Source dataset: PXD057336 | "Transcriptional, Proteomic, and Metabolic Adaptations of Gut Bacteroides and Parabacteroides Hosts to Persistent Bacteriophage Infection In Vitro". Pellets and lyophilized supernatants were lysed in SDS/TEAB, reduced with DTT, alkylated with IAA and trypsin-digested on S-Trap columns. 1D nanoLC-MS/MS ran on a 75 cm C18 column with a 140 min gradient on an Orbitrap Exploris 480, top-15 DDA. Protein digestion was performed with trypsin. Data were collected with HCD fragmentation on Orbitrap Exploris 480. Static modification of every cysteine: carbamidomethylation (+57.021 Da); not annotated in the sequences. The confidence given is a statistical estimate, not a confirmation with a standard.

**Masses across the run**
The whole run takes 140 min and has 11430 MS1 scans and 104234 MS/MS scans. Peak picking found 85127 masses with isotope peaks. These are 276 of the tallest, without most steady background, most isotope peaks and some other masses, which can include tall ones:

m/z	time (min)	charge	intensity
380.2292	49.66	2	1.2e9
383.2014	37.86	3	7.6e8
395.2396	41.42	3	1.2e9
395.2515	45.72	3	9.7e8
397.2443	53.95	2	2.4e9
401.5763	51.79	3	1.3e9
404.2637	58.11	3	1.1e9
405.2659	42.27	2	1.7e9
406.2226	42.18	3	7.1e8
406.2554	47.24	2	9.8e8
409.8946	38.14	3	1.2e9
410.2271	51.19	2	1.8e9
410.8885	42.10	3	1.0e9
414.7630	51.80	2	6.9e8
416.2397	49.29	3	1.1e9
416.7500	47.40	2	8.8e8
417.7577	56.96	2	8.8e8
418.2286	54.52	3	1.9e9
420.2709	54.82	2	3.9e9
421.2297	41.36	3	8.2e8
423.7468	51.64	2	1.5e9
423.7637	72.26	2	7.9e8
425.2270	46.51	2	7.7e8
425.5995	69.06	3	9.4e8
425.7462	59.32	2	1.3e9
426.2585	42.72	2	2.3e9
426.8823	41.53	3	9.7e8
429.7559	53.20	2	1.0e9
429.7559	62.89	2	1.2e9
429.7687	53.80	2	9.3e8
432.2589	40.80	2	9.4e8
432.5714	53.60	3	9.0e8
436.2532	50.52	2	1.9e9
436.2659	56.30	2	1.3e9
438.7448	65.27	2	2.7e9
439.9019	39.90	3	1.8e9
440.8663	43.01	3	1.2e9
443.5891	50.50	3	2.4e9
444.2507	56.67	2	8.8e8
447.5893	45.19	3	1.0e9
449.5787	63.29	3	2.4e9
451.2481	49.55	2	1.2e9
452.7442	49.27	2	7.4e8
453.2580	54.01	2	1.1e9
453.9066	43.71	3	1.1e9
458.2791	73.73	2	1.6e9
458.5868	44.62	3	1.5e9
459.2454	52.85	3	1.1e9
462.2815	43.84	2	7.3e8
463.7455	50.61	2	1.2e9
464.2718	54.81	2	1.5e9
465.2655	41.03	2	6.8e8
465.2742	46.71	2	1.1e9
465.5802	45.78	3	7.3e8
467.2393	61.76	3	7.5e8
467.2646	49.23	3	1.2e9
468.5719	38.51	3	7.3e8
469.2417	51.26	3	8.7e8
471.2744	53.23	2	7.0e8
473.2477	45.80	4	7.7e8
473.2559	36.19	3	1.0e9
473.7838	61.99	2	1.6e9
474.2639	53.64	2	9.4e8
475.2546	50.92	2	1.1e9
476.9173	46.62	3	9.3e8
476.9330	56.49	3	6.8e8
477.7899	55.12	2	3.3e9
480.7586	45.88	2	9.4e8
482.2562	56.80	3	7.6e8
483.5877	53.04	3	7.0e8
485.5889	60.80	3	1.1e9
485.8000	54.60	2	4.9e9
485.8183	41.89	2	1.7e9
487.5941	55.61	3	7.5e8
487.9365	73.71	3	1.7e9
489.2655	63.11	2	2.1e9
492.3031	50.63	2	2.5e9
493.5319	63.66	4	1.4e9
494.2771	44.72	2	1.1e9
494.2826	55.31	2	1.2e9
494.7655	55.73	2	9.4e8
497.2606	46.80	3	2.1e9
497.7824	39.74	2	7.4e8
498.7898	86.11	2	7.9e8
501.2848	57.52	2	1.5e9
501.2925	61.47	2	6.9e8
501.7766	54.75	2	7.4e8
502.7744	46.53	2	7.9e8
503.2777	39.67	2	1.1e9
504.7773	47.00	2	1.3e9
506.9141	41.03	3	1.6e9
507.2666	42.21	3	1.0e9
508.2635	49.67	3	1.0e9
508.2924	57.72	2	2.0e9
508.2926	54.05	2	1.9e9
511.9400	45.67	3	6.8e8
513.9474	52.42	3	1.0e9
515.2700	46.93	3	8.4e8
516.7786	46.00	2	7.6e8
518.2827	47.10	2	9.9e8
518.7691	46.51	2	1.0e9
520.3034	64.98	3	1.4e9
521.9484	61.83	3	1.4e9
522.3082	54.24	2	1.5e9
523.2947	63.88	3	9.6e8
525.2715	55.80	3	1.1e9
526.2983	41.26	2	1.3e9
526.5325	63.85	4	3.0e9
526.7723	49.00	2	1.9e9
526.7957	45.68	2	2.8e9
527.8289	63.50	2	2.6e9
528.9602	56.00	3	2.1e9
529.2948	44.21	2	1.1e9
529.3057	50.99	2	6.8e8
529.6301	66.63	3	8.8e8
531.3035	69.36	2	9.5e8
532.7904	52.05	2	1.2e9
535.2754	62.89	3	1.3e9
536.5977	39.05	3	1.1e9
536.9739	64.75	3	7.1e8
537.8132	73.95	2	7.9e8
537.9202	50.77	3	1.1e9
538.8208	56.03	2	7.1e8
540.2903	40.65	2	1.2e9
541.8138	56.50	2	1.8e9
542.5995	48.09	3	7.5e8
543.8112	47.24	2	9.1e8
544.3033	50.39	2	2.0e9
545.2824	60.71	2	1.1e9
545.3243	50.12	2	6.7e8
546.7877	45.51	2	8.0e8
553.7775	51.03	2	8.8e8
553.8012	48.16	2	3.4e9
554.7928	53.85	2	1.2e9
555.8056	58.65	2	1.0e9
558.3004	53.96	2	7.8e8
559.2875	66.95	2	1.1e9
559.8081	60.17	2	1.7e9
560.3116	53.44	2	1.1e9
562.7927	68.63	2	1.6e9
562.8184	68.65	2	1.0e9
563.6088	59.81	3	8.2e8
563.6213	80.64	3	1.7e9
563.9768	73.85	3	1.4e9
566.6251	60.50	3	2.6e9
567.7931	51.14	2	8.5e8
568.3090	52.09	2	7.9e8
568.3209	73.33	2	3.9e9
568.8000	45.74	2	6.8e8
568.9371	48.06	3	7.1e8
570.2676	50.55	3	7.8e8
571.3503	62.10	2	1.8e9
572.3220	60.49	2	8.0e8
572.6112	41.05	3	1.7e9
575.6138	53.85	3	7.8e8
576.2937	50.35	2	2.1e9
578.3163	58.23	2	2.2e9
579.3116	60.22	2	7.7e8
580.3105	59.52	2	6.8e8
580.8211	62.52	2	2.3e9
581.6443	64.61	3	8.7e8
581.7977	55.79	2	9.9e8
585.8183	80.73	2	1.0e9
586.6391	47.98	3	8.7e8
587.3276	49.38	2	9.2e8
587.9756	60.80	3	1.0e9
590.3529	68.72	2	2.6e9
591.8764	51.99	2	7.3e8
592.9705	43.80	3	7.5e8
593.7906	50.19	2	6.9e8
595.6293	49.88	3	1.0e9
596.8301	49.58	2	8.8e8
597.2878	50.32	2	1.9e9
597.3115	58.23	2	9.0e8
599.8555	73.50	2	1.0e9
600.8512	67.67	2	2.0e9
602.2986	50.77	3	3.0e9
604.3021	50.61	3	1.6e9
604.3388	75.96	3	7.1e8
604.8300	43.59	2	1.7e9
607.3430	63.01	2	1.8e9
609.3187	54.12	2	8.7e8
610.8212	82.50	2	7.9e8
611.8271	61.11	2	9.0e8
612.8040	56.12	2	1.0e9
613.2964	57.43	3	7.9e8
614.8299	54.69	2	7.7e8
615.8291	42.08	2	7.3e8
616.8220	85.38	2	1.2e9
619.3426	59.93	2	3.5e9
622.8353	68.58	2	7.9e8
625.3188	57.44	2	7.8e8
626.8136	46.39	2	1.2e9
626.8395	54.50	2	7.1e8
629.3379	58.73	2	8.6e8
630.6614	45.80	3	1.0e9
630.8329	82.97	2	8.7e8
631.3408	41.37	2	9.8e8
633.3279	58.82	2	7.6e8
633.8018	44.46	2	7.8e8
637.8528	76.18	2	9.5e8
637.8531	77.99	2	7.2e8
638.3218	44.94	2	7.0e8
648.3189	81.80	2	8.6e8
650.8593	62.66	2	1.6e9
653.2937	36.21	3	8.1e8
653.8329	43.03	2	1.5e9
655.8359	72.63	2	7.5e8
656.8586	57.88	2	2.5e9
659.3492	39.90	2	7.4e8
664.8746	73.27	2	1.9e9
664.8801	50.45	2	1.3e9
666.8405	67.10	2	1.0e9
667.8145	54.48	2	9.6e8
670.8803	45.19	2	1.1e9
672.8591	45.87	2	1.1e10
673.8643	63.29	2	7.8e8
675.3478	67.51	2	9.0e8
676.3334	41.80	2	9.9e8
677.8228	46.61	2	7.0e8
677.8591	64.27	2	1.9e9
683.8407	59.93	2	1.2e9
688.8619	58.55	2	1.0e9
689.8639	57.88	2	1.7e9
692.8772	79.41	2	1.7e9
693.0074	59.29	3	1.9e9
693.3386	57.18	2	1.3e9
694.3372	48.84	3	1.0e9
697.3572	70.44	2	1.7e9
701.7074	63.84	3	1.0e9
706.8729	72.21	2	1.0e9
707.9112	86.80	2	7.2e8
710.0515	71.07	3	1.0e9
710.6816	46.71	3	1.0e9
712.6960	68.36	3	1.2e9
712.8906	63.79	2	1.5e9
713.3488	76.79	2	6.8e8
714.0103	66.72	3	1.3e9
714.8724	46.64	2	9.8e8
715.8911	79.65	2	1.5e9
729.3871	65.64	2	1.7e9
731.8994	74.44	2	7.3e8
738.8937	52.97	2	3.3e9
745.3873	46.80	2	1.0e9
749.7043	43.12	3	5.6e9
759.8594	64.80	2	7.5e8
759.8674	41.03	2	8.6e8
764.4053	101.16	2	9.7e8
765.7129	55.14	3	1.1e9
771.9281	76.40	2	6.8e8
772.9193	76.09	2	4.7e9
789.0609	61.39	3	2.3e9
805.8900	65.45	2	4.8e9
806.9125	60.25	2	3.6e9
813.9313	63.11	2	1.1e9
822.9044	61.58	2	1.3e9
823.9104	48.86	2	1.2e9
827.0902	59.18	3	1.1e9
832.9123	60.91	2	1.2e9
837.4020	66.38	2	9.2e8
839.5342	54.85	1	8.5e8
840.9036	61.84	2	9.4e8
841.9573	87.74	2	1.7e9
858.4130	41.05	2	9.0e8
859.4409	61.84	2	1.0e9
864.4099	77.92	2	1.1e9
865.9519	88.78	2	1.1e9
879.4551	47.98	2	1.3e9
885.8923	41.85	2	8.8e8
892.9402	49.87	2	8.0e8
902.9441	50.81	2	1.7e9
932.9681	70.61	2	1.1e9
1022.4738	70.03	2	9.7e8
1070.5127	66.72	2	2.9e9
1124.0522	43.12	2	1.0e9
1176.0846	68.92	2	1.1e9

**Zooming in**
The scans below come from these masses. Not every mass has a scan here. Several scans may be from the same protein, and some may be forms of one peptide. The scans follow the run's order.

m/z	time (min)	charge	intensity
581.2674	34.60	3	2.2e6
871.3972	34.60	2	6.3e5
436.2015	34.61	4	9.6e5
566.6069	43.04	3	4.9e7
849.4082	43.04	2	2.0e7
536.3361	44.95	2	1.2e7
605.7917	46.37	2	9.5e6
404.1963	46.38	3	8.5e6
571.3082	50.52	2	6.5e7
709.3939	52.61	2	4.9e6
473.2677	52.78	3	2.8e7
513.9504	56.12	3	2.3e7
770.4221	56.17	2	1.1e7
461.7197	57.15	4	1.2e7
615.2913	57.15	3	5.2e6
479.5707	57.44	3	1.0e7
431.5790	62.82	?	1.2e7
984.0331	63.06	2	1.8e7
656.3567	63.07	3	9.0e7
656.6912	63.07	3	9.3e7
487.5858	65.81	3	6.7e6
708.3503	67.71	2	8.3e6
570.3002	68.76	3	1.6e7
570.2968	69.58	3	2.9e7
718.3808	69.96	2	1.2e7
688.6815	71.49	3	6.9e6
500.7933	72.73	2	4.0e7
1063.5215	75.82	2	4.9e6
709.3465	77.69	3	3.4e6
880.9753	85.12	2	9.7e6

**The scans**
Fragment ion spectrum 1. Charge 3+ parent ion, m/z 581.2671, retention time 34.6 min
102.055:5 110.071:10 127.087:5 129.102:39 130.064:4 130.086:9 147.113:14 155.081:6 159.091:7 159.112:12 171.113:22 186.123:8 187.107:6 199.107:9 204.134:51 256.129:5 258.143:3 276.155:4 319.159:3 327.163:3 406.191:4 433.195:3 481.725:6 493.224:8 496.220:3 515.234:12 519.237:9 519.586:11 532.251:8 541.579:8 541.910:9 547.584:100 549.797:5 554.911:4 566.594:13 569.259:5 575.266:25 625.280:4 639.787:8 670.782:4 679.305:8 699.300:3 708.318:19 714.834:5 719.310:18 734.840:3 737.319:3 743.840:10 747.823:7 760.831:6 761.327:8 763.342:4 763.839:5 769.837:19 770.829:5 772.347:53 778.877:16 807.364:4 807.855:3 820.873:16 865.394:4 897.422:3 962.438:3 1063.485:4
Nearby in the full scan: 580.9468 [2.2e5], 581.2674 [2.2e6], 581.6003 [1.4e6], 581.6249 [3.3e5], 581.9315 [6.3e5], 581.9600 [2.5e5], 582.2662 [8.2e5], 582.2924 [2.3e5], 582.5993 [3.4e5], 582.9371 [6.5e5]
Candidates:
1) TPGAHERDAQWSSDGK (0.99)
From: Tricorn protease homolog (DWX27_13520, A0AAQ0LMW7, Bacteroides intestinalis)
Fragment assignments: {"102.055": "Imm-E", "110.071": "Imm-H", "127.087": "internal PG-CO", "129.102": "y1-H2O", "130.086": "y1-NH3", "147.113": "y1", "155.081": "internal PG", "159.091": "Imm-W", "171.113": "a2", "186.123": "y2-H2O", "187.107": "y2-NH3", "199.107": "b2", "204.134": "y2", "256.129": "b3", "319.159": "y3", "327.163": "b4", "406.191": "y4", "493.224": "y5", "515.234": "y14+++", "532.251": "b10++", "547.584": "y15+++", "575.266": "y10++", "625.280": "b11++", "639.787": "y11++", "679.305": "y6", "708.318": "y12++", "734.840": "y13-H2O++", "743.840": "y13++", "760.831": "b14-H2O++", "761.327": "b14-NH3++", "763.342": "y14-H2O++", "763.839": "y14-NH3++", "769.837": "b14++", "772.347": "y14++", "807.364": "y7", "820.873": "y15++", "1063.485": "b10"}

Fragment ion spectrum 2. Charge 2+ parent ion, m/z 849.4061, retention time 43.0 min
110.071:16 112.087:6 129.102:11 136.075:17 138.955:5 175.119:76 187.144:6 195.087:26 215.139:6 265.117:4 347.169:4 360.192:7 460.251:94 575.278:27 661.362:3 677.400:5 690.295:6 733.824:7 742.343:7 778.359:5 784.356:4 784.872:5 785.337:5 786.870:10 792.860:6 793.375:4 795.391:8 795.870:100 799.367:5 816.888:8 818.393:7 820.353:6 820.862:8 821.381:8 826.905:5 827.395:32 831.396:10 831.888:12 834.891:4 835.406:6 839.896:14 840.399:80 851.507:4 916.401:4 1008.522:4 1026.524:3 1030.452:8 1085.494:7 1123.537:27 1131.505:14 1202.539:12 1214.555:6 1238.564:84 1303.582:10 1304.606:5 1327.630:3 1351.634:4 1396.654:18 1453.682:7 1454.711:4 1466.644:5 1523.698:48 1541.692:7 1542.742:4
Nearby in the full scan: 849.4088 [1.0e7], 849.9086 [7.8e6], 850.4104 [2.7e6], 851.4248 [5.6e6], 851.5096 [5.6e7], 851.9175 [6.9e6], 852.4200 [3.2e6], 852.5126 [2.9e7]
Candidates:
1) LTYTATNSRDDLGDR (0.99)
From: Tricorn protease homolog (DWX27_13520, A0AAQ0LMW7, Bacteroides intestinalis)
Fragment assignments: {"112.087": "Imm-R-NH3", "136.075": "Imm-Y", "175.119": "y1", "187.144": "a2", "215.139": "b2", "265.117": "internal TY", "347.169": "y3", "360.192": "b3-H2O", "460.251": "y4", "575.278": "y5", "733.824": "y13-NH3++", "742.343": "y13++", "784.356": "y14-NH3++", "792.860": "y14++", "840.399": "parent-H2O++", "1030.452": "y9-NH3", "1123.537": "b10", "1131.505": "y10-NH3", "1202.539": "y11-NH3", "1238.564": "b11", "1303.582": "y12-NH3", "1466.644": "y13-NH3", "1523.698": "b14"}

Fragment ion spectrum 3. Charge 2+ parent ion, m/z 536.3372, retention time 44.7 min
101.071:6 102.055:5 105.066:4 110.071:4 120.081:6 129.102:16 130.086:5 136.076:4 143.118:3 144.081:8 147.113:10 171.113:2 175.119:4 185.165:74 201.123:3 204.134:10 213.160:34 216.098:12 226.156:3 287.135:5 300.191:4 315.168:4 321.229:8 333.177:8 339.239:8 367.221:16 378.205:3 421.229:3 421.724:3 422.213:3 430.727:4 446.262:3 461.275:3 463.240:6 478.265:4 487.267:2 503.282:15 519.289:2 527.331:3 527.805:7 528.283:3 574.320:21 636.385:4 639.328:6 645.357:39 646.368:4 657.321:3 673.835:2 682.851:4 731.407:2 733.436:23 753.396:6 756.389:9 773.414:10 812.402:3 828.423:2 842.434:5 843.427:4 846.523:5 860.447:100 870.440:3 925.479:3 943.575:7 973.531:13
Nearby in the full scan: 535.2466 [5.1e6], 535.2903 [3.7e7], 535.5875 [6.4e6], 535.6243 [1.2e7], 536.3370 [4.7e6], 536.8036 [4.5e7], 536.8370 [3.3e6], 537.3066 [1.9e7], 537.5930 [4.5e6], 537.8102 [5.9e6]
Candidates:
1) KPLPPVPAPR (0.90)
From: Tricorn protease homolog (DWX27_13520, A0AAQ0LMW7, Bacteroides intestinalis)
Fragment assignments: {"175.119": "y1", "226.156": "b2", "321.229": "b3-H2O", "339.239": "b3", "367.221": "y7++", "527.331": "parent-H2O++", "636.385": "y6", "733.436": "y7", "846.523": "y8", "943.575": "y9"}

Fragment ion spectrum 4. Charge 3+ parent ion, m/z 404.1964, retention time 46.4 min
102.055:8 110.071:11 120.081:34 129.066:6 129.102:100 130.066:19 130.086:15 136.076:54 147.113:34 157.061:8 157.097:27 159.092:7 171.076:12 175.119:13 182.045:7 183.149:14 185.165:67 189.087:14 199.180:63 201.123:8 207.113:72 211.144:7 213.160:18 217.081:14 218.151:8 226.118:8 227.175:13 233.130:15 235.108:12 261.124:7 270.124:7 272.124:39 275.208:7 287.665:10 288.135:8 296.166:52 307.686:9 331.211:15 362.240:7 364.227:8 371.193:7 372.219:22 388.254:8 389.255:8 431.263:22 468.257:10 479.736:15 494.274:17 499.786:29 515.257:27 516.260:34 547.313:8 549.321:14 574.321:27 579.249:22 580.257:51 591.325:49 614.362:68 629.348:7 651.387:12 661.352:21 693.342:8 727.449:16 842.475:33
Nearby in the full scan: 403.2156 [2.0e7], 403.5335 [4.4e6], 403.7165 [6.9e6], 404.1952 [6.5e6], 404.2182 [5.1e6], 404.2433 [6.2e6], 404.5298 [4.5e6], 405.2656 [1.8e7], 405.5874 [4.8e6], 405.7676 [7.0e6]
Candidates:
1) SFEWSPDSKK (0.99)
From: Tricorn protease homolog (DWX27_13520, A0AAQ0LMW7, Bacteroides intestinalis)
Fragment assignments: {"102.055": "Imm-E", "120.081": "Imm-F", "129.102": "y1-H2O", "130.086": "y1-NH3", "147.113": "y1", "159.092": "Imm-W", "207.113": "a2", "235.108": "b2", "275.208": "y2", "287.665": "y5++", "362.240": "y3", "479.736": "y8-H2O++", "574.321": "y5", "661.352": "y6"}

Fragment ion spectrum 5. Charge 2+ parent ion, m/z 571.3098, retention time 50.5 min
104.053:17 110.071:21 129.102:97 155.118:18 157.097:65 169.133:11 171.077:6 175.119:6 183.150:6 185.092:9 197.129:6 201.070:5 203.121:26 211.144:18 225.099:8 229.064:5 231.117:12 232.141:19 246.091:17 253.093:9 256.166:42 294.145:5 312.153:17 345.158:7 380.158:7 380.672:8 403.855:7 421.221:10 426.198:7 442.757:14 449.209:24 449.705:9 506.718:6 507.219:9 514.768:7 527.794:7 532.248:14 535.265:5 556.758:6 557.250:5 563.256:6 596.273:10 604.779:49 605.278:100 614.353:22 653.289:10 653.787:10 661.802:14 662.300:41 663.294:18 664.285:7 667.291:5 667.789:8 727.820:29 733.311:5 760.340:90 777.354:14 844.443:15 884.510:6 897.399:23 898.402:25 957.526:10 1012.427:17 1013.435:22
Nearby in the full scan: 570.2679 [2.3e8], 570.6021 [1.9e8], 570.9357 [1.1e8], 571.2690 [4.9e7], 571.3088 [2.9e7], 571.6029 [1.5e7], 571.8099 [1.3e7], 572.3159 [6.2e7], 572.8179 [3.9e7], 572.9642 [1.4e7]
Candidates:
1) SPLTEPGIEAK (0.65)
From: Tricorn protease homolog (DWX27_13520, A0AAQ0LMW7, Bacteroides intestinalis), if the peptide is right
Fragment assignments: {"129.102": "y1-H2O", "157.097": "a2", "185.092": "b2", "527.794": "y10++", "614.353": "y6", "844.443": "y8", "957.526": "y9"}
Probable co-eluting peptide: GVVMNPVDHPMGGGEGR [z=3] - y1 175.119, y2 232.141, b3 256.166, y6 532.248, y7 663.294, y8 760.340, y9 897.399, y10 1012.427

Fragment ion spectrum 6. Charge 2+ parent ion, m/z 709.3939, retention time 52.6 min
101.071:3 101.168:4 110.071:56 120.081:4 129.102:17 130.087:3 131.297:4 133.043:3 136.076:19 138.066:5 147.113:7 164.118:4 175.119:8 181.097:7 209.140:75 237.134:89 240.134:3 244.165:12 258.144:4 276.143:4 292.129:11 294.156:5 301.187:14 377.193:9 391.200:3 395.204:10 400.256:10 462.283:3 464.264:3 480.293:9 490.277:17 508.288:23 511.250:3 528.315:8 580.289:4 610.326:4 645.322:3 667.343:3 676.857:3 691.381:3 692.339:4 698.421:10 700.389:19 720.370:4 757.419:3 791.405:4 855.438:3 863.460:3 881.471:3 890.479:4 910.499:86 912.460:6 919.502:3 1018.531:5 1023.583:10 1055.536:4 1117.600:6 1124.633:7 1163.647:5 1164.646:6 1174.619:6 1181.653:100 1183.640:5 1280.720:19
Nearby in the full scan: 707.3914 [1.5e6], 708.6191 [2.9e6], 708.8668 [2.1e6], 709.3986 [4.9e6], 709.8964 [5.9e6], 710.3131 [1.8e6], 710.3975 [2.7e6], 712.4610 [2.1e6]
Candidates:
1) HVGTIPDAVQVGPK (0.99)
From: Tricorn protease homolog (DWX27_13520, A0AAQ0LMW7, Bacteroides intestinalis)
Fragment assignments: {"101.071": "Imm-Q", "110.071": "Imm-H", "129.102": "y1-H2O", "130.087": "y1-NH3", "147.113": "y1", "209.140": "a2", "237.134": "b2", "240.134": "internal VGT-H2O", "244.165": "y2", "258.144": "internal VGT", "276.143": "b3-H2O", "294.156": "b3", "301.187": "y3", "377.193": "b4-H2O", "395.204": "b4", "400.256": "y4", "480.293": "a5", "490.277": "b5-H2O", "508.288": "b5", "511.250": "internal PDAVQ", "528.315": "y5", "698.421": "y7", "700.389": "parent-H2O++", "720.370": "b7", "791.405": "b8", "890.479": "b9", "910.499": "y9", "1018.531": "b10", "1023.583": "y10", "1117.600": "b11", "1124.633": "y11", "1163.647": "y12-H2O", "1164.646": "y12-H2O isotope", "1174.619": "b12", "1181.653": "y12", "1280.720": "y13"}

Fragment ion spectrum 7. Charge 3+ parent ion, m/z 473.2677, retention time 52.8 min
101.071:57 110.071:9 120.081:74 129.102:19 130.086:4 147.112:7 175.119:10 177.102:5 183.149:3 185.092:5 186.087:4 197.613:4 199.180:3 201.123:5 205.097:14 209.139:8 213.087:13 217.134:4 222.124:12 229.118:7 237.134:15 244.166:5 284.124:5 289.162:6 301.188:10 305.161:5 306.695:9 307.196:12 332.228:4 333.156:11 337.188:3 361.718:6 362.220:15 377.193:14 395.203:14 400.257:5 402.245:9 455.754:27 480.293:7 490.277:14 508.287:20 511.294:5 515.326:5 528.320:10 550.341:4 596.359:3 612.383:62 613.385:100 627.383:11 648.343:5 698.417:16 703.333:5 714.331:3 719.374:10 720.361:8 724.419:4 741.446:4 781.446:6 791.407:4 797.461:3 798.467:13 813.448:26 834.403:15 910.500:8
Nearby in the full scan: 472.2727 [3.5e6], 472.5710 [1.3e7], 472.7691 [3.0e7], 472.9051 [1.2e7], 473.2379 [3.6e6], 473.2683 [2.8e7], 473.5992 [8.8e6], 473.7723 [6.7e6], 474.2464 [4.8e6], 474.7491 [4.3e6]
The same neutral mass as scan 6, at another charge and at about the same time. The peaks in common include that scan's b8, y1, y2, y3, y4, y5, y7 and y9.
Candidates:
1) HVGTIPDAVQVGPK (0.90)
From: Tricorn protease homolog (DWX27_13520, A0AAQ0LMW7, Bacteroides intestinalis)
Fragment assignments: {"101.071": "Imm-Q", "110.071": "Imm-H", "129.102": "y1-H2O", "130.086": "y1-NH3", "147.112": "y1", "209.139": "a2", "237.134": "b2", "244.166": "y2", "284.124": "internal PDA", "301.188": "y3", "377.193": "b4-H2O", "395.203": "b4", "400.257": "y4", "455.754": "y9++", "480.293": "a5", "490.277": "b5-H2O", "508.287": "b5", "511.294": "y5-NH3", "528.320": "y5", "627.383": "y6", "698.417": "y7", "720.361": "b7", "791.407": "b8", "813.448": "y8", "910.500": "y9"}
Probable co-eluting peptide: FGQPILNR [z=2] - y1 175.119, b2 205.097, y2 289.162, b3 333.156, y3 402.245, y4 515.326, y5 612.383, y7 797.461

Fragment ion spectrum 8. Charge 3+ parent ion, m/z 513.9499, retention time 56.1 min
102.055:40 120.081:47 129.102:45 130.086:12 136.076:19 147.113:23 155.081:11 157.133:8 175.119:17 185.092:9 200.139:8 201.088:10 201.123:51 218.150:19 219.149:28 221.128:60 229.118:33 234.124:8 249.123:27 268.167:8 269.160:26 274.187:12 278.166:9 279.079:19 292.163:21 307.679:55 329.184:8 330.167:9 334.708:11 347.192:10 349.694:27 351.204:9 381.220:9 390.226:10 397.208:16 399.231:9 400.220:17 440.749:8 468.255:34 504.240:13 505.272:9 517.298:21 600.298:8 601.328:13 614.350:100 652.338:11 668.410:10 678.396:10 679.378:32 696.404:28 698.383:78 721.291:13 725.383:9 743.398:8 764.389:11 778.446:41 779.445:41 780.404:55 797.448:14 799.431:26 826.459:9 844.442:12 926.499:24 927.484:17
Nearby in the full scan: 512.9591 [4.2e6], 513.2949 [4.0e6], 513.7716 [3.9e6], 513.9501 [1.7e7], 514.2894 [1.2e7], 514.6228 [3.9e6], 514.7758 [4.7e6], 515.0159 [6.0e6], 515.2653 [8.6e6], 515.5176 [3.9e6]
Candidates:
1) ELRSPLTEPGIEAK (0.99)
From: Tricorn protease homolog (DWX27_13520, A0AAQ0LMW7, Bacteroides intestinalis)
Fragment assignments: {"102.055": "a1", "129.102": "y1-H2O", "130.086": "y1-NH3", "147.113": "y1", "155.081": "internal PG", "185.092": "internal SP", "200.139": "y2-H2O", "201.088": "internal EA", "201.123": "y2-NH3", "218.150": "y2", "268.167": "internal PGI", "292.163": "b5++", "307.679": "y6++", "329.184": "y3-H2O", "330.167": "y3-NH3", "347.192": "y3", "381.220": "b3-H2O", "390.226": "b7-H2O++", "397.208": "internal EPGI", "399.231": "b3", "468.255": "b4-H2O", "517.298": "y5", "614.350": "y6", "668.410": "a6", "678.396": "b6-H2O", "679.378": "b6-NH3", "696.404": "b6", "725.383": "y7-H2O", "743.398": "y7", "779.445": "b7-H2O", "797.448": "b7", "844.442": "y8", "926.499": "b8"}

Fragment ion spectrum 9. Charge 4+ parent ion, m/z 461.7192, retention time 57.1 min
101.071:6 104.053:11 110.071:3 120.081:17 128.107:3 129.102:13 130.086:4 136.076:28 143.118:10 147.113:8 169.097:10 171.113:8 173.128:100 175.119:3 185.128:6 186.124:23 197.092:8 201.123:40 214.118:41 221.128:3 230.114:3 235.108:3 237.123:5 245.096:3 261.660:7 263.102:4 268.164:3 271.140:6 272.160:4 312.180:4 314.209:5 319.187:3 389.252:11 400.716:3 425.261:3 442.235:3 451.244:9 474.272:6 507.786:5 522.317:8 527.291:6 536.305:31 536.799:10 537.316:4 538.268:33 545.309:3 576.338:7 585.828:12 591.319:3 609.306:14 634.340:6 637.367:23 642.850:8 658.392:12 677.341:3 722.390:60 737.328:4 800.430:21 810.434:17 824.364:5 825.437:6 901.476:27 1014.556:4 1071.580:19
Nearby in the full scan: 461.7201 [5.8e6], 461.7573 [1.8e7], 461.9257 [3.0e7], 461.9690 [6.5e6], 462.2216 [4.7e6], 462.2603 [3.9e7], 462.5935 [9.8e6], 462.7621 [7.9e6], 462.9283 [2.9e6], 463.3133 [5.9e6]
Candidates:
1) MNYNFHESLDAPIHR (0.90)
From: Cupin fold metalloprotein, WbuC family (DWX27_06645, A0AAQ0LNT9, Bacteroides intestinalis)
Fragment assignments: {"104.053": "Imm-M", "110.071": "Imm-H", "120.081": "Imm-F", "136.076": "Imm-Y", "175.119": "y1", "261.660": "y4++", "312.180": "y2", "425.261": "y3", "522.317": "y4"}
Probable co-eluting peptide: VNVGLTYTFGGKK [z=3] - y1 147.113, b2 214.118, y4 389.252, y6 637.367, y7 800.430, y8 901.476, y9 1014.556, y10 1071.580

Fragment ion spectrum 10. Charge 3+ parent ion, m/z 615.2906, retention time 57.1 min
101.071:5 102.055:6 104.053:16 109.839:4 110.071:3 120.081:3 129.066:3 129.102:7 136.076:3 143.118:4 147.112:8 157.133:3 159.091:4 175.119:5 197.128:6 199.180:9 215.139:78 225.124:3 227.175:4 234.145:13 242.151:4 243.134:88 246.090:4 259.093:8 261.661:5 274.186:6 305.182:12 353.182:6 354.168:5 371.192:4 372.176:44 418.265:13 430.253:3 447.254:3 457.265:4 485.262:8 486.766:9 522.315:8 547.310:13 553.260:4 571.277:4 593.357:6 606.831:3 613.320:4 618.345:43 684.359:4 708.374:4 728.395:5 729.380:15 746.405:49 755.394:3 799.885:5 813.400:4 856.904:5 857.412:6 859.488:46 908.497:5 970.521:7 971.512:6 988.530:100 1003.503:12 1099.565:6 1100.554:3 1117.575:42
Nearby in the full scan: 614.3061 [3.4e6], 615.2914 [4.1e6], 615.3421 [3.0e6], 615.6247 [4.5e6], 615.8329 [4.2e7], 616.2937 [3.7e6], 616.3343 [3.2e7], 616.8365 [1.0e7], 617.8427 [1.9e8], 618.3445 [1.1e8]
Same neutral mass as scan 9, in a different charge state and at about the same time. Shared peaks include scan 9's y1, y4 and y4++.
Candidates:
1) MNYNFHESLDAPIHR (0.90)
From: Cupin fold metalloprotein, WbuC family (DWX27_06645, A0AAQ0LNT9, Bacteroides intestinalis)
Fragment assignments: {"102.055": "Imm-E", "104.053": "Imm-M", "110.071": "Imm-H", "120.081": "Imm-F", "136.076": "Imm-Y", "175.119": "y1", "246.090": "b2", "261.661": "y4++", "522.315": "y4", "593.357": "y5", "708.374": "y6", "799.885": "y13++", "856.904": "y14++", "857.412": "y14++ isotope", "908.497": "y8"}
Probable co-eluting peptide: IEELQAELASK [z=2] - y1 147.112, y2 234.145, b2 243.134, y3 305.182, b3 372.176, y4 418.265, b4 485.262, y5 547.310, b5 613.320, y6 618.345, b6 684.359, y7 746.405, b7 813.400, y8 859.488, y9 988.530, y10 1117.575

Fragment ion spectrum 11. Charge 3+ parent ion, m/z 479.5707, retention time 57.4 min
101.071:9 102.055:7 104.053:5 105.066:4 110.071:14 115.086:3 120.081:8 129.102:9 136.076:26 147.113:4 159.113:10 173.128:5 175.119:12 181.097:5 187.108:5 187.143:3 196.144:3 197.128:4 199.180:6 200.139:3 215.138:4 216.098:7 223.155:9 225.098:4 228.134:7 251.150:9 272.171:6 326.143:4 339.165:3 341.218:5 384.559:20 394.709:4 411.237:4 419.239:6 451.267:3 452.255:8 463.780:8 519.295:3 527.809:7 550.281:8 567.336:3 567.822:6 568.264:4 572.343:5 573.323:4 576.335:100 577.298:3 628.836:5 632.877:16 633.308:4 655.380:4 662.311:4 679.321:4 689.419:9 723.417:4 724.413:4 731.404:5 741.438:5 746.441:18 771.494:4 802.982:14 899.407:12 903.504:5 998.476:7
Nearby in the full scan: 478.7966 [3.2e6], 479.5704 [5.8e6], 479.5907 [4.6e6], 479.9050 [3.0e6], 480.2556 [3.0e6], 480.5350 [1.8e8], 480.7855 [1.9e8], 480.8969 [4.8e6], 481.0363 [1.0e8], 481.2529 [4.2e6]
Candidates:
1) LTSHVGYEMFPR (0.99)
From: Tricorn protease homolog (DWX27_13520, A0AAQ0LMW7, Bacteroides intestinalis)
Fragment assignments: {"102.055": "Imm-E", "104.053": "Imm-M", "110.071": "Imm-H", "120.081": "Imm-F", "136.076": "Imm-Y", "175.119": "y1", "187.143": "a2", "197.128": "b2-H2O", "215.138": "b2", "272.171": "y2", "326.143": "internal TSH", "419.239": "y3", "550.281": "y4", "662.311": "y11++", "679.321": "y5", "899.407": "y7", "998.476": "y8"}

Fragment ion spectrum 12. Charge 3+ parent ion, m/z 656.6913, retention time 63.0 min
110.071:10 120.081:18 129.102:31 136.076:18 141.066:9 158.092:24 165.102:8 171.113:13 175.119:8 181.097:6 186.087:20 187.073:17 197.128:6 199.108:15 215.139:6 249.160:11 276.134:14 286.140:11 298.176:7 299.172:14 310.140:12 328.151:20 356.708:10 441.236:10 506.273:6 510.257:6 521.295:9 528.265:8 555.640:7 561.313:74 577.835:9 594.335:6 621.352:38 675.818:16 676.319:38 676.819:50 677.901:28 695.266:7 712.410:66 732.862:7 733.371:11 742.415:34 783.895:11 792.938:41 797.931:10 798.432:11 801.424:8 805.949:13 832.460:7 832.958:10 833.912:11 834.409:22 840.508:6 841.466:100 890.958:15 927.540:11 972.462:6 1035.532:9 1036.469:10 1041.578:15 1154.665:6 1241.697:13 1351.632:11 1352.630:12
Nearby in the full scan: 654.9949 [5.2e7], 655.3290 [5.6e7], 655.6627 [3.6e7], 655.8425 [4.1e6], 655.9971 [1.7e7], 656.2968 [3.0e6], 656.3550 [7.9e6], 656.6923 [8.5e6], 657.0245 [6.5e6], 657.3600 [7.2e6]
Candidates:
1) ADVPTEISLNSKPQLAGAR picked at isotope +1 (0.99)
From: Tricorn protease homolog (DWX27_13520, A0AAQ0LMW7, Bacteroides intestinalis)
Fragment assignments: {"158.092": "y1-NH3", "171.113": "internal PT-CO", "175.119": "y1", "181.097": "internal PT-H2O", "187.073": "b2", "197.128": "internal VP", "199.108": "internal PT", "286.140": "b3", "298.176": "internal VPT", "310.140": "internal PTE-H2O", "328.151": "internal PTE", "356.708": "y7++", "441.236": "internal PTEI", "521.295": "y10++", "528.265": "internal PTEIS", "561.313": "y16+++", "577.835": "y11++", "594.335": "y17+++", "621.352": "y12++", "677.901": "y13++", "712.410": "y7", "742.415": "y14++", "792.938": "y15++", "832.460": "y16-H2O++", "832.958": "y16-H2O++ isotope", "840.508": "y8", "841.466": "y16++", "927.540": "y9", "1041.578": "y10", "1154.665": "y11", "1241.697": "y12"}

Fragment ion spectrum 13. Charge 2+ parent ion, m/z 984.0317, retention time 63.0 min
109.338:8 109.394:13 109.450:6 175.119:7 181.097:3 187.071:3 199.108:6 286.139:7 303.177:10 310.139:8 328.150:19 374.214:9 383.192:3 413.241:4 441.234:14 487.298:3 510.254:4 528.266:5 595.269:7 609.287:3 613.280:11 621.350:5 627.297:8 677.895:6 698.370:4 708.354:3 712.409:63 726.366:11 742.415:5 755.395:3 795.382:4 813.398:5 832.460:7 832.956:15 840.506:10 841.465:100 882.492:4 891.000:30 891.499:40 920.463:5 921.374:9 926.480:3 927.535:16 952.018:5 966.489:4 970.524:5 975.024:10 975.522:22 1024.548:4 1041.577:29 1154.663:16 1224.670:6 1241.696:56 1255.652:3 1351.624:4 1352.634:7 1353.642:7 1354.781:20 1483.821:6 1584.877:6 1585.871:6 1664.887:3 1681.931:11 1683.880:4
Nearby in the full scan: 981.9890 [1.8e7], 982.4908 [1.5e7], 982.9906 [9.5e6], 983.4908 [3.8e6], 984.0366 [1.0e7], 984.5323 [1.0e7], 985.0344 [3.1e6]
Candidates:
1) ADVPTEISLNSKPQLAGAR (0.99)
From: Tricorn protease homolog (DWX27_13520, A0AAQ0LMW7, Bacteroides intestinalis)
Fragment assignments: {"175.119": "y1", "181.097": "internal PT-H2O", "187.071": "b2", "199.108": "internal PT", "286.139": "b3", "303.177": "y3", "310.139": "internal PTE-H2O", "328.150": "internal PTE", "374.214": "y4", "383.192": "b4", "441.234": "internal PTEI", "487.298": "y5", "528.266": "internal PTEIS", "595.269": "b6-H2O", "613.280": "b6", "621.350": "y12++", "677.895": "y13++", "698.370": "a7", "708.354": "b7-H2O", "712.409": "y7", "726.366": "b7", "742.415": "y14++", "795.382": "b8-H2O", "813.398": "b8", "832.460": "y16-H2O++", "840.506": "y8", "841.465": "y16++", "882.492": "y17-NH3++", "891.000": "y17++", "891.499": "y17++ isotope", "926.480": "b9", "927.535": "y9", "975.024": "parent-H2O++", "975.522": "parent-NH3++", "1024.548": "y10-NH3", "1041.577": "y10", "1154.663": "y11", "1224.670": "y12-NH3", "1241.696": "y12", "1255.652": "b12", "1354.781": "y13", "1483.821": "y14", "1584.877": "y15", "1585.871": "y15 isotope", "1664.887": "b16", "1681.931": "y16"}

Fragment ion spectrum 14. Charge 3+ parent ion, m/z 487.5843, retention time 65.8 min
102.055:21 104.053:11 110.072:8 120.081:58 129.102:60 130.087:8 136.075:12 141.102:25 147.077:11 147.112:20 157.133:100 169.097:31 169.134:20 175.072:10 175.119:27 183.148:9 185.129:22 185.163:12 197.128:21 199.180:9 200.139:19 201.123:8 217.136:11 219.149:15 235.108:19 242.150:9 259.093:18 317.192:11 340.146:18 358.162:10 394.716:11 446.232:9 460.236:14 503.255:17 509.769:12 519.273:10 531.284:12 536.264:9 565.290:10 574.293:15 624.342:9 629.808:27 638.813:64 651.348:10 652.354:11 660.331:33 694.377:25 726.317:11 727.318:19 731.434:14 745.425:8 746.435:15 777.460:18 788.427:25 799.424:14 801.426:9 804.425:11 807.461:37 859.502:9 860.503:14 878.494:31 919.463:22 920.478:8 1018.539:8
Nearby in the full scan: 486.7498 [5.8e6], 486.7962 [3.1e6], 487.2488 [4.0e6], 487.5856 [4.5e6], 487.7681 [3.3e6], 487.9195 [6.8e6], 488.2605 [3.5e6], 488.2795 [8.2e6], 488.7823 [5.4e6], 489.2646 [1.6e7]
Candidates:
1) AIEEVMKELQDR (0.99)
From: Tricorn protease homolog (DWX27_13520, A0AAQ0LMW7, Bacteroides intestinalis)
Fragment assignments: {"102.055": "Imm-E", "104.053": "Imm-M", "157.133": "a2", "175.119": "y1", "185.129": "b2", "358.162": "internal EEV", "394.716": "y6++", "460.236": "y7++", "509.769": "y8++", "531.284": "y4", "565.290": "y9-H2O++", "574.293": "y9++", "629.808": "y10-H2O++", "638.813": "y10++", "660.331": "y5", "788.427": "y6", "801.426": "b7", "919.463": "y7", "1018.539": "y8"}
Probable co-eluting peptide: AMHPVLEELKGQIGEAAR [z=4] - y3 317.192, b3 340.146, y4 446.232, y5 503.255, b5 536.264

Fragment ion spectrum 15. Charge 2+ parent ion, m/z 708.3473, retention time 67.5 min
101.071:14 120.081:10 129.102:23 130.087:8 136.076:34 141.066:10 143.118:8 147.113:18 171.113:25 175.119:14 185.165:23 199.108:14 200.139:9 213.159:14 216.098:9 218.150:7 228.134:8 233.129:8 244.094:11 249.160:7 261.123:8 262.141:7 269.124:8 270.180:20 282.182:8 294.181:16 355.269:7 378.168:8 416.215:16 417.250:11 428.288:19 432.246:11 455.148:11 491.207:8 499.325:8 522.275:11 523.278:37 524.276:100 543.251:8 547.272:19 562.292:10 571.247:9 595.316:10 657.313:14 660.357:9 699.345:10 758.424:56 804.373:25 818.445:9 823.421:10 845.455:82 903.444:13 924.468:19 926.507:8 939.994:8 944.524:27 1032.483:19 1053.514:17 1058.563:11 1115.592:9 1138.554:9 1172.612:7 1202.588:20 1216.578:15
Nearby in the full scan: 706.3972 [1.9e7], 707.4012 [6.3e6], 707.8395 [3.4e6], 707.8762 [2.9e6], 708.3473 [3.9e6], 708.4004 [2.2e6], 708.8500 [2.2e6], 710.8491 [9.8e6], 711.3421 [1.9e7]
Candidates:
1) AN[Deamidated]GGGNVSPMILER (0.98)
From: Tricorn protease homolog (DWX27_13520, A0AAQ0LMW7, Bacteroides intestinalis)
Fragment assignments: {"175.119": "y1", "216.098": "a3", "244.094": "b3", "417.250": "y3", "455.148": "b6-NH3", "543.251": "a7", "571.247": "b7", "699.345": "parent-H2O++", "758.424": "y6", "845.455": "y7", "926.507": "y8-H2O", "944.524": "y8", "1058.563": "y9", "1115.592": "y10", "1172.612": "y11"}

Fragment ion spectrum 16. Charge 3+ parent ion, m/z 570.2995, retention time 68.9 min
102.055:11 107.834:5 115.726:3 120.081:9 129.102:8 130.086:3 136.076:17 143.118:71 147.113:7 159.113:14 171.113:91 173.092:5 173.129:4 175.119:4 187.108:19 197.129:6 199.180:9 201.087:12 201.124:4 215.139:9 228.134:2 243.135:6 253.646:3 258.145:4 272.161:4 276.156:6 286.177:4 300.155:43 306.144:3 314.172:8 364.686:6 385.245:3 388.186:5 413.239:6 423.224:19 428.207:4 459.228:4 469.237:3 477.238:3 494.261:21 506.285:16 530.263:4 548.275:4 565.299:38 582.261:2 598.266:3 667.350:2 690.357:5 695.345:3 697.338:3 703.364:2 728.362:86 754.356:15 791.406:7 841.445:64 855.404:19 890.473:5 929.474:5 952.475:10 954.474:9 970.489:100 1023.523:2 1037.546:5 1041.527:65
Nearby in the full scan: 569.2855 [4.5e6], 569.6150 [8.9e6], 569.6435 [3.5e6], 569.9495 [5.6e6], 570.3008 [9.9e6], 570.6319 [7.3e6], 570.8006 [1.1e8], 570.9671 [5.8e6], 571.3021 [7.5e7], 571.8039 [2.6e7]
Candidates:
1) LLNAMEPGTYLPPHR (0.60)
From: Cupin fold metalloprotein, WbuC family (DWX27_06645, A0AAQ0LNT9, Bacteroides intestinalis), if the peptide is right
Fragment assignments: {"102.055": "Imm-E", "136.076": "Imm-Y", "175.119": "y1", "199.180": "a2", "253.646": "y4++", "506.285": "y4", "1037.546": "y9"}
Probable co-eluting peptide: VAELYAAFEK [z=2] - y1 147.113, b2 171.113, y2 276.156, b3 300.155, b4 413.239, y3 423.224, y4 494.261, y5 565.299, y6 728.362, y7 841.445, y8 970.489, y9 1041.527

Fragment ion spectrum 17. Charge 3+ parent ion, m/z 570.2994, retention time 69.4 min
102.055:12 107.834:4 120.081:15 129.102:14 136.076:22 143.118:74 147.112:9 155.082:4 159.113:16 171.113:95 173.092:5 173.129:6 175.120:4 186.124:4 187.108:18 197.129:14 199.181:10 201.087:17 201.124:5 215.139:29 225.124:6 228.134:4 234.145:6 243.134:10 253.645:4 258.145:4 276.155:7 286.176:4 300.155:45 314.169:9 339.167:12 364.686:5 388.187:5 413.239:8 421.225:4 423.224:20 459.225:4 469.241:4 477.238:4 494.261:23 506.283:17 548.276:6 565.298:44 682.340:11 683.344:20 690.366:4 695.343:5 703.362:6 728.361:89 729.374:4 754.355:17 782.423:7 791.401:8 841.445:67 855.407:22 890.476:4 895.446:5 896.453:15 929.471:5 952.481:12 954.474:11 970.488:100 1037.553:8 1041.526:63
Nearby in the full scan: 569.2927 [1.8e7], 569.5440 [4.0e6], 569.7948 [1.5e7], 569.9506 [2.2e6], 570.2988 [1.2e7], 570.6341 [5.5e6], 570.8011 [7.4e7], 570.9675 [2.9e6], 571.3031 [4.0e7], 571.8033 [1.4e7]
Candidates:
1) ISNNRGLVTVDYTEK (0.80)
From: Uncharacterized protein (HMPREF2531_04240, A0A139KX28, Bacteroides intestinalis), if the peptide is right
Fragment assignments: {"102.055": "Imm-E", "129.102": "y1-H2O", "136.076": "Imm-Y", "147.112": "y1", "173.129": "a2", "201.124": "b2", "258.145": "y2-H2O", "276.155": "y2", "754.355": "y6", "855.407": "y7", "954.474": "y8"}
Probable co-eluting peptide: VAELYAAFEK [z=2] - b2 171.113, b3 300.155, b4 413.239, y3 423.224, y4 494.261, y5 565.298, y6 728.361, y7 841.445, y8 970.488, y9 1041.526

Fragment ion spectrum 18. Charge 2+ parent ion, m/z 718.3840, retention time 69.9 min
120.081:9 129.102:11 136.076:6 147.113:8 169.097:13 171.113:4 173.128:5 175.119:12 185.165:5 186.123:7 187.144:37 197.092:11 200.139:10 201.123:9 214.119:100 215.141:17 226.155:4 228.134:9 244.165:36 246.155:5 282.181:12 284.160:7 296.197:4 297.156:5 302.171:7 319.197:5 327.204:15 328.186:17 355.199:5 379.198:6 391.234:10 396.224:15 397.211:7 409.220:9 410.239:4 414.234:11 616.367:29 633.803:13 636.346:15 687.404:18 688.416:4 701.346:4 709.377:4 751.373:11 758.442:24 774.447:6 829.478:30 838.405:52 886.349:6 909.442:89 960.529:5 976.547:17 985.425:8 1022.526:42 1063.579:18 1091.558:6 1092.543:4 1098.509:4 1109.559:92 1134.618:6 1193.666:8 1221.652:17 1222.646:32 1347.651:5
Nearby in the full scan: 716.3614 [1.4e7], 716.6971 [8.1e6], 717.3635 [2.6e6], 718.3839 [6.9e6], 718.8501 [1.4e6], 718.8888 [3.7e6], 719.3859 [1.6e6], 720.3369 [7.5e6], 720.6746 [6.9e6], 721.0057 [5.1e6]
Candidates:
1) VNISLASDNIYAR (0.99)
From: Tricorn protease homolog (DWX27_13520, A0AAQ0LMW7, Bacteroides intestinalis)
Fragment assignments: {"136.076": "Imm-Y", "173.128": "internal IS-CO", "175.119": "y1", "186.123": "a2", "197.092": "b2-NH3", "200.139": "internal NI-CO", "201.123": "internal IS", "214.119": "b2", "228.134": "internal NI", "246.155": "y2", "327.204": "b3", "396.224": "b4-H2O", "397.211": "b4-NH3", "409.220": "y3", "414.234": "b4", "636.346": "y5", "709.377": "parent-H2O++", "751.373": "y6", "838.405": "y7", "909.442": "y8", "1022.526": "y9", "1091.558": "y10-H2O", "1109.559": "y10", "1222.646": "y11"}
Probable co-eluting peptide: TLSASFAAAPSITAK [z=2] - y1 147.113, b2 215.141, b3 302.171, y3 319.197, y6 616.367, y7 687.404, y8 758.442, y9 829.478, y10 976.547, y11 1063.579, y12 1134.618, y13 1221.652

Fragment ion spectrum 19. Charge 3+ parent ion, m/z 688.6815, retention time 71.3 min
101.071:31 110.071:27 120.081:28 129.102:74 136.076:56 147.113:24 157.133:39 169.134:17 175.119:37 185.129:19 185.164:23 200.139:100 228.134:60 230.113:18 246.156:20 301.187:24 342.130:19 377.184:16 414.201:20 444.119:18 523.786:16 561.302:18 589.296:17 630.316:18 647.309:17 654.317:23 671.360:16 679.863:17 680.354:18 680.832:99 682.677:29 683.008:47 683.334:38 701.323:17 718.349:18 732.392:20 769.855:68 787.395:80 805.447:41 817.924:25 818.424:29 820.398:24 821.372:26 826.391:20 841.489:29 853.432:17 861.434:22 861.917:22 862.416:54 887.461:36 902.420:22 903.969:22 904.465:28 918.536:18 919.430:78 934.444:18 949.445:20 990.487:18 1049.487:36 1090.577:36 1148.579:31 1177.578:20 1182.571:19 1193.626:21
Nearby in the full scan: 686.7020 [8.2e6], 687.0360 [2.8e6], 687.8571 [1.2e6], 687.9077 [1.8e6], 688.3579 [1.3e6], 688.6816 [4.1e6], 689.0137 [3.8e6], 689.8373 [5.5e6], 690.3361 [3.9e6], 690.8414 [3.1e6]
Candidates:
1) QETASASLVKFDPEGITDR (0.99)
From: Tricorn protease homolog (DWX27_13520, A0AAQ0LMW7, Bacteroides intestinalis)
Fragment assignments: {"101.071": "a1", "120.081": "Imm-F", "175.119": "y1", "230.113": "a2", "342.130": "b3-NH3", "561.302": "y5", "589.296": "y10++", "630.316": "b12-H2O++", "682.677": "parent-H2O+++", "683.008": "parent-NH3+++", "787.395": "y7", "817.924": "y15++", "818.424": "y15++ isotope", "853.432": "y16++", "887.461": "b9", "902.420": "y8", "903.969": "y17++", "904.465": "y17++ isotope", "1049.487": "y9", "1177.578": "y10"}

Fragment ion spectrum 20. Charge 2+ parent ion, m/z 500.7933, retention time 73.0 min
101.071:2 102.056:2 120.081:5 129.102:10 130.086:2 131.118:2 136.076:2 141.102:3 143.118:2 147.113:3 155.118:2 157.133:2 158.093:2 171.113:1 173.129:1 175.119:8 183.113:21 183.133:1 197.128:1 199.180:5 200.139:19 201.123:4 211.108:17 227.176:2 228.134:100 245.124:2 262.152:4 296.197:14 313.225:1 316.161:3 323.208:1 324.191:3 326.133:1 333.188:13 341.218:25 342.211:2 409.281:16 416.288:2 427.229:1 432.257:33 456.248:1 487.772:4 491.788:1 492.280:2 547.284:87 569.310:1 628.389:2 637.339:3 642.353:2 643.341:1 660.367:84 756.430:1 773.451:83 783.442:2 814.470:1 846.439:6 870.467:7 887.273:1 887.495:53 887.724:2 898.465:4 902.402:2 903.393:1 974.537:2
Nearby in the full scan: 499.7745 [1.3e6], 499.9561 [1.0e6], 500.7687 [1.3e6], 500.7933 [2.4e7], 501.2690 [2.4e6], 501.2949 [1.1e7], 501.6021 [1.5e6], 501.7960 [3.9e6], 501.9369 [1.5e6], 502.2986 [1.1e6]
Candidates:
1) INLLDVASR (0.99)
From: Tricorn protease homolog (DWX27_13520, A0AAQ0LMW7, Bacteroides intestinalis)
Fragment assignments: {"143.118": "internal VA-CO", "158.093": "y1-NH3", "171.113": "internal VA", "175.119": "y1", "199.180": "internal LL-CO", "200.139": "a2", "211.108": "b2-NH3", "227.176": "internal LL", "228.134": "b2", "245.124": "y2-NH3", "262.152": "y2", "313.225": "a3", "316.161": "y3-NH3", "323.208": "b3-H2O", "324.191": "b3-NH3", "333.188": "y3", "341.218": "b3", "432.257": "y4", "456.248": "internal NLLD", "491.788": "parent-H2O++", "492.280": "parent-NH3++", "547.284": "y5", "642.353": "y6-H2O", "643.341": "y6-NH3", "660.367": "y6", "756.430": "y7-NH3", "773.451": "y7", "870.467": "y8-NH3", "887.495": "y8"}

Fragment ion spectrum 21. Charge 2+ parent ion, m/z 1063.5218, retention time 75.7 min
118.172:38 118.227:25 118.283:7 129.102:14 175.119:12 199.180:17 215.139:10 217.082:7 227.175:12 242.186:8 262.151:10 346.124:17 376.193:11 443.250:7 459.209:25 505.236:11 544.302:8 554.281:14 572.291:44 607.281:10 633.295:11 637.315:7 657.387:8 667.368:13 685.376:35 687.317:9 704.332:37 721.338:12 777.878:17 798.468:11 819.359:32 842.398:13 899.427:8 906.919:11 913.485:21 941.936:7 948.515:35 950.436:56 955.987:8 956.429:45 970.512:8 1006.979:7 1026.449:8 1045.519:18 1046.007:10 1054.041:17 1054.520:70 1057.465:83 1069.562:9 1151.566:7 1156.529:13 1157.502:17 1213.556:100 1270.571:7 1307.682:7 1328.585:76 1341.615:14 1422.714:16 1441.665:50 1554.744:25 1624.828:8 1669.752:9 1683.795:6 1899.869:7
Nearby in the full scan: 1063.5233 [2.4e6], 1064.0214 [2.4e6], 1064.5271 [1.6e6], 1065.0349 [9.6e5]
Candidates:
1) LISEELLDGVTHDAQENSR (0.99)
From: Cupin fold metalloprotein, WbuC family (DWX27_06645, A0AAQ0LNT9, Bacteroides intestinalis)
Fragment assignments: {"175.119": "y1", "199.180": "a2", "217.082": "internal SE", "227.175": "b2", "262.151": "y2", "346.124": "internal SEE", "376.193": "y3", "443.250": "b4", "459.209": "internal ISEE", "505.236": "y4", "554.281": "b5-H2O", "572.291": "b5", "607.281": "y11++", "633.295": "y5", "667.368": "b6-H2O", "685.376": "b6", "704.332": "y6", "721.338": "y13++", "777.878": "y14++", "798.468": "b7", "819.359": "y7", "842.398": "y15++", "906.919": "y16++", "913.485": "b8", "950.436": "y17++", "970.512": "b9", "1006.979": "y18++", "1054.520": "parent-H2O++", "1057.465": "y9", "1156.529": "y10", "1213.556": "y11", "1307.682": "b12", "1328.585": "y12", "1422.714": "b13", "1441.665": "y13", "1554.744": "y14", "1683.795": "y15", "1899.869": "y17"}

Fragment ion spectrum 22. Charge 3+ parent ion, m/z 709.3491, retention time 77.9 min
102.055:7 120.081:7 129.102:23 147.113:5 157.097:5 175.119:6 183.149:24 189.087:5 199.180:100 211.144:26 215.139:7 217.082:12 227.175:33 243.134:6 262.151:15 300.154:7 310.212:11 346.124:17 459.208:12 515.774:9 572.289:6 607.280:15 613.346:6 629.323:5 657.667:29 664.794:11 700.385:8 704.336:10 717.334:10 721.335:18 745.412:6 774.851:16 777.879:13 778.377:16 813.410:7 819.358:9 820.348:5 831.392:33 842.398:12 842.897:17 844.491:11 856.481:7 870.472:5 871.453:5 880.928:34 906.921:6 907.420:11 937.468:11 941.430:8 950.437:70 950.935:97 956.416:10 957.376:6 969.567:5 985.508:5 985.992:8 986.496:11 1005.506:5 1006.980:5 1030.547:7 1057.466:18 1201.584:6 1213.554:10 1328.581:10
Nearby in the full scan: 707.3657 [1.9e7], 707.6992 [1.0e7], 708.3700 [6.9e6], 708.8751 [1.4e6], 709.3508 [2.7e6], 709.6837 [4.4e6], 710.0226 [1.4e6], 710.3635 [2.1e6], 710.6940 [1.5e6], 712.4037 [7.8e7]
Same neutral mass as scan 21, in a different charge state, but 2 min later. Shared peaks include scan 21's y11++, y12, y13++, y14++, y15++, y16++, y17++ and y18++.
Candidates:
1) LISEELLDGVTHDAQENSR (0.99)
From: Cupin fold metalloprotein, WbuC family (DWX27_06645, A0AAQ0LNT9, Bacteroides intestinalis)
Fragment assignments: {"102.055": "Imm-E", "129.102": "internal GV-CO", "157.097": "internal GV", "175.119": "y1", "189.087": "internal SE-CO", "199.180": "a2", "215.139": "internal EL-CO", "217.082": "internal SE", "227.175": "b2", "243.134": "internal EL", "262.151": "y2", "346.124": "internal SEE", "459.208": "internal ISEE", "572.289": "b5", "607.280": "y11++", "664.794": "y12++", "704.336": "y6", "721.335": "y13++", "777.879": "y14++", "778.377": "y14++ isotope", "819.358": "y7", "842.398": "y15++", "842.897": "y15++ isotope", "906.921": "y16++", "907.420": "y16++ isotope", "941.430": "y17-H2O++", "950.437": "y17++", "950.935": "y17++ isotope", "956.416": "y8", "1006.980": "y18++", "1057.466": "y9", "1213.554": "y11", "1328.581": "y12"}

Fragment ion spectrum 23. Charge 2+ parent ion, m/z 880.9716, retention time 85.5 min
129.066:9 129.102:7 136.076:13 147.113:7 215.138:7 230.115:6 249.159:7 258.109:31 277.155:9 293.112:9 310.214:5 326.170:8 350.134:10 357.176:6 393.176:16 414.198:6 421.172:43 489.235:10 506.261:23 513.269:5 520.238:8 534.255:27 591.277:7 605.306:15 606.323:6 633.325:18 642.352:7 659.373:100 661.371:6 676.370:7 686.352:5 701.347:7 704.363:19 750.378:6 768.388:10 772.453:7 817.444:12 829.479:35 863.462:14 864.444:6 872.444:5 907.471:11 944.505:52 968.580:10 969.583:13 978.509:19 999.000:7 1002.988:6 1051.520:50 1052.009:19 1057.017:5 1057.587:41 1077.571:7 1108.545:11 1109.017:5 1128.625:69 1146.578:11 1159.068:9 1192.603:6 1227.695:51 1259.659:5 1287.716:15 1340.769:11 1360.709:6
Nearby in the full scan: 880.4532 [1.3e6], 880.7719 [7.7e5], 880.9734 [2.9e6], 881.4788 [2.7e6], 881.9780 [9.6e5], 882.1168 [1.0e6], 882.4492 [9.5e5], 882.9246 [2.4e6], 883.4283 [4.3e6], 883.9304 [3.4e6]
Candidates:
1) AGEYIVAIDGIPTNTVK (0.99)
From: Tricorn protease homolog (DWX27_13520, A0AAQ0LMW7, Bacteroides intestinalis)
Fragment assignments: {"129.066": "b2", "129.102": "y1-H2O", "136.076": "Imm-Y", "147.113": "y1", "230.115": "a3", "249.159": "internal YI-CO", "258.109": "b3", "277.155": "internal YI", "293.112": "internal EY", "350.134": "internal GEY", "357.176": "internal AIDG", "393.176": "a4", "414.198": "internal PTNT", "421.172": "b4", "506.261": "a5", "513.269": "internal PTNTV", "534.255": "b5", "633.325": "b6", "642.352": "y6-NH3", "659.373": "y6", "676.370": "a7", "686.352": "b7-H2O", "704.363": "b7", "772.453": "y7", "817.444": "b8", "829.479": "y8", "944.505": "y9", "1057.587": "y10", "1128.625": "y11", "1227.695": "y12", "1340.769": "y13"}

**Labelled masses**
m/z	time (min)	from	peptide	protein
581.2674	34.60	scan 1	TPGAHERDAQWSSDGK	Tricorn protease homolog (A0AAQ0LMW7)
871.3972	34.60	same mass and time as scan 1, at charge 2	TPGAHERDAQWSSDGK	Tricorn protease homolog (A0AAQ0LMW7)
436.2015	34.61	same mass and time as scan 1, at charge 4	TPGAHERDAQWSSDGK	Tricorn protease homolog (A0AAQ0LMW7)
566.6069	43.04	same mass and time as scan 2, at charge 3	LTYTATNSRDDLGDR	Tricorn protease homolog (A0AAQ0LMW7)
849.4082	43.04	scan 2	LTYTATNSRDDLGDR	Tricorn protease homolog (A0AAQ0LMW7)
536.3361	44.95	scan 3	KPLPPVPAPR	Tricorn protease homolog (A0AAQ0LMW7)
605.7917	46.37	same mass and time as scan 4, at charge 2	SFEWSPDSKK	Tricorn protease homolog (A0AAQ0LMW7)
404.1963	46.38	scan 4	SFEWSPDSKK	Tricorn protease homolog (A0AAQ0LMW7)
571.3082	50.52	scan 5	SPLTEPGIEAK (uncertain)	Tricorn protease homolog (A0AAQ0LMW7), if the peptide is right
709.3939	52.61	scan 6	HVGTIPDAVQVGPK	Tricorn protease homolog (A0AAQ0LMW7)
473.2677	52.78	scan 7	HVGTIPDAVQVGPK	Tricorn protease homolog (A0AAQ0LMW7)
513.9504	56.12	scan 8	ELRSPLTEPGIEAK	Tricorn protease homolog (A0AAQ0LMW7)
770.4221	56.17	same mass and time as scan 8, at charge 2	ELRSPLTEPGIEAK	Tricorn protease homolog (A0AAQ0LMW7)
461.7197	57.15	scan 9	MNYNFHESLDAPIHR	Cupin fold metalloprotein, WbuC family (A0AAQ0LNT9)
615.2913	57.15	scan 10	MNYNFHESLDAPIHR	Cupin fold metalloprotein, WbuC family (A0AAQ0LNT9)
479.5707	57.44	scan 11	LTSHVGYEMFPR	Tricorn protease homolog (A0AAQ0LMW7)
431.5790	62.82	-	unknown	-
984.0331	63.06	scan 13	ADVPTEISLNSKPQLAGAR	Tricorn protease homolog (A0AAQ0LMW7)
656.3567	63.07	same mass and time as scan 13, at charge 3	ADVPTEISLNSKPQLAGAR	Tricorn protease homolog (A0AAQ0LMW7)
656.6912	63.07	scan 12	ADVPTEISLNSKPQLAGAR picked at isotope +1	Tricorn protease homolog (A0AAQ0LMW7)
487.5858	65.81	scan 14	AIEEVMKELQDR	Tricorn protease homolog (A0AAQ0LMW7)
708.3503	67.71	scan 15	AN[Deamidated]GGGNVSPMILER	Tricorn protease homolog (A0AAQ0LMW7)
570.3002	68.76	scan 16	LLNAMEPGTYLPPHR (uncertain)	Cupin fold metalloprotein, WbuC family (A0AAQ0LNT9), if the peptide is right
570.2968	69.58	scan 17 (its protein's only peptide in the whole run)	ISNNRGLVTVDYTEK (uncertain)	Uncharacterized protein (A0A139KX28), if the peptide is right (rests on one peptide)
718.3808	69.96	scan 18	VNISLASDNIYAR	Tricorn protease homolog (A0AAQ0LMW7)
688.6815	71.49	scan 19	QETASASLVKFDPEGITDR	Tricorn protease homolog (A0AAQ0LMW7)
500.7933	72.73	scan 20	INLLDVASR	Tricorn protease homolog (A0AAQ0LMW7)
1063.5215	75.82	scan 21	LISEELLDGVTHDAQENSR	Cupin fold metalloprotein, WbuC family (A0AAQ0LNT9)
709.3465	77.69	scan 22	LISEELLDGVTHDAQENSR	Cupin fold metalloprotein, WbuC family (A0AAQ0LNT9)
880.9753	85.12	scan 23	AGEYIVAIDGIPTNTVK	Tricorn protease homolog (A0AAQ0LMW7)

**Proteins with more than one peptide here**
- Scans 1, 2, 3, 4, 6, 7, 8, 11, 12, 13, 14, 15, 18, 19, 20 and 23: 14 peptides of Tricorn protease homolog (DWX27_13520, A0AAQ0LMW7, Bacteroides intestinalis). These scans cover residues 59-70, 103-117, 295-307, 353-368, 405-414, 424-432, 572-590, 791-821, 831-849, 918-931, 947-960 and 1057-1078 of its 1082 residues. Scan 5 may belong here too.
- Scans 9, 10, 21 and 22: 2 peptides of Cupin fold metalloprotein, WbuC family (DWX27_06645, A0AAQ0LNT9, Bacteroides intestinalis). These scans cover residues 4-22 and 25-39 of its 153 residues. Scan 16 may belong here too.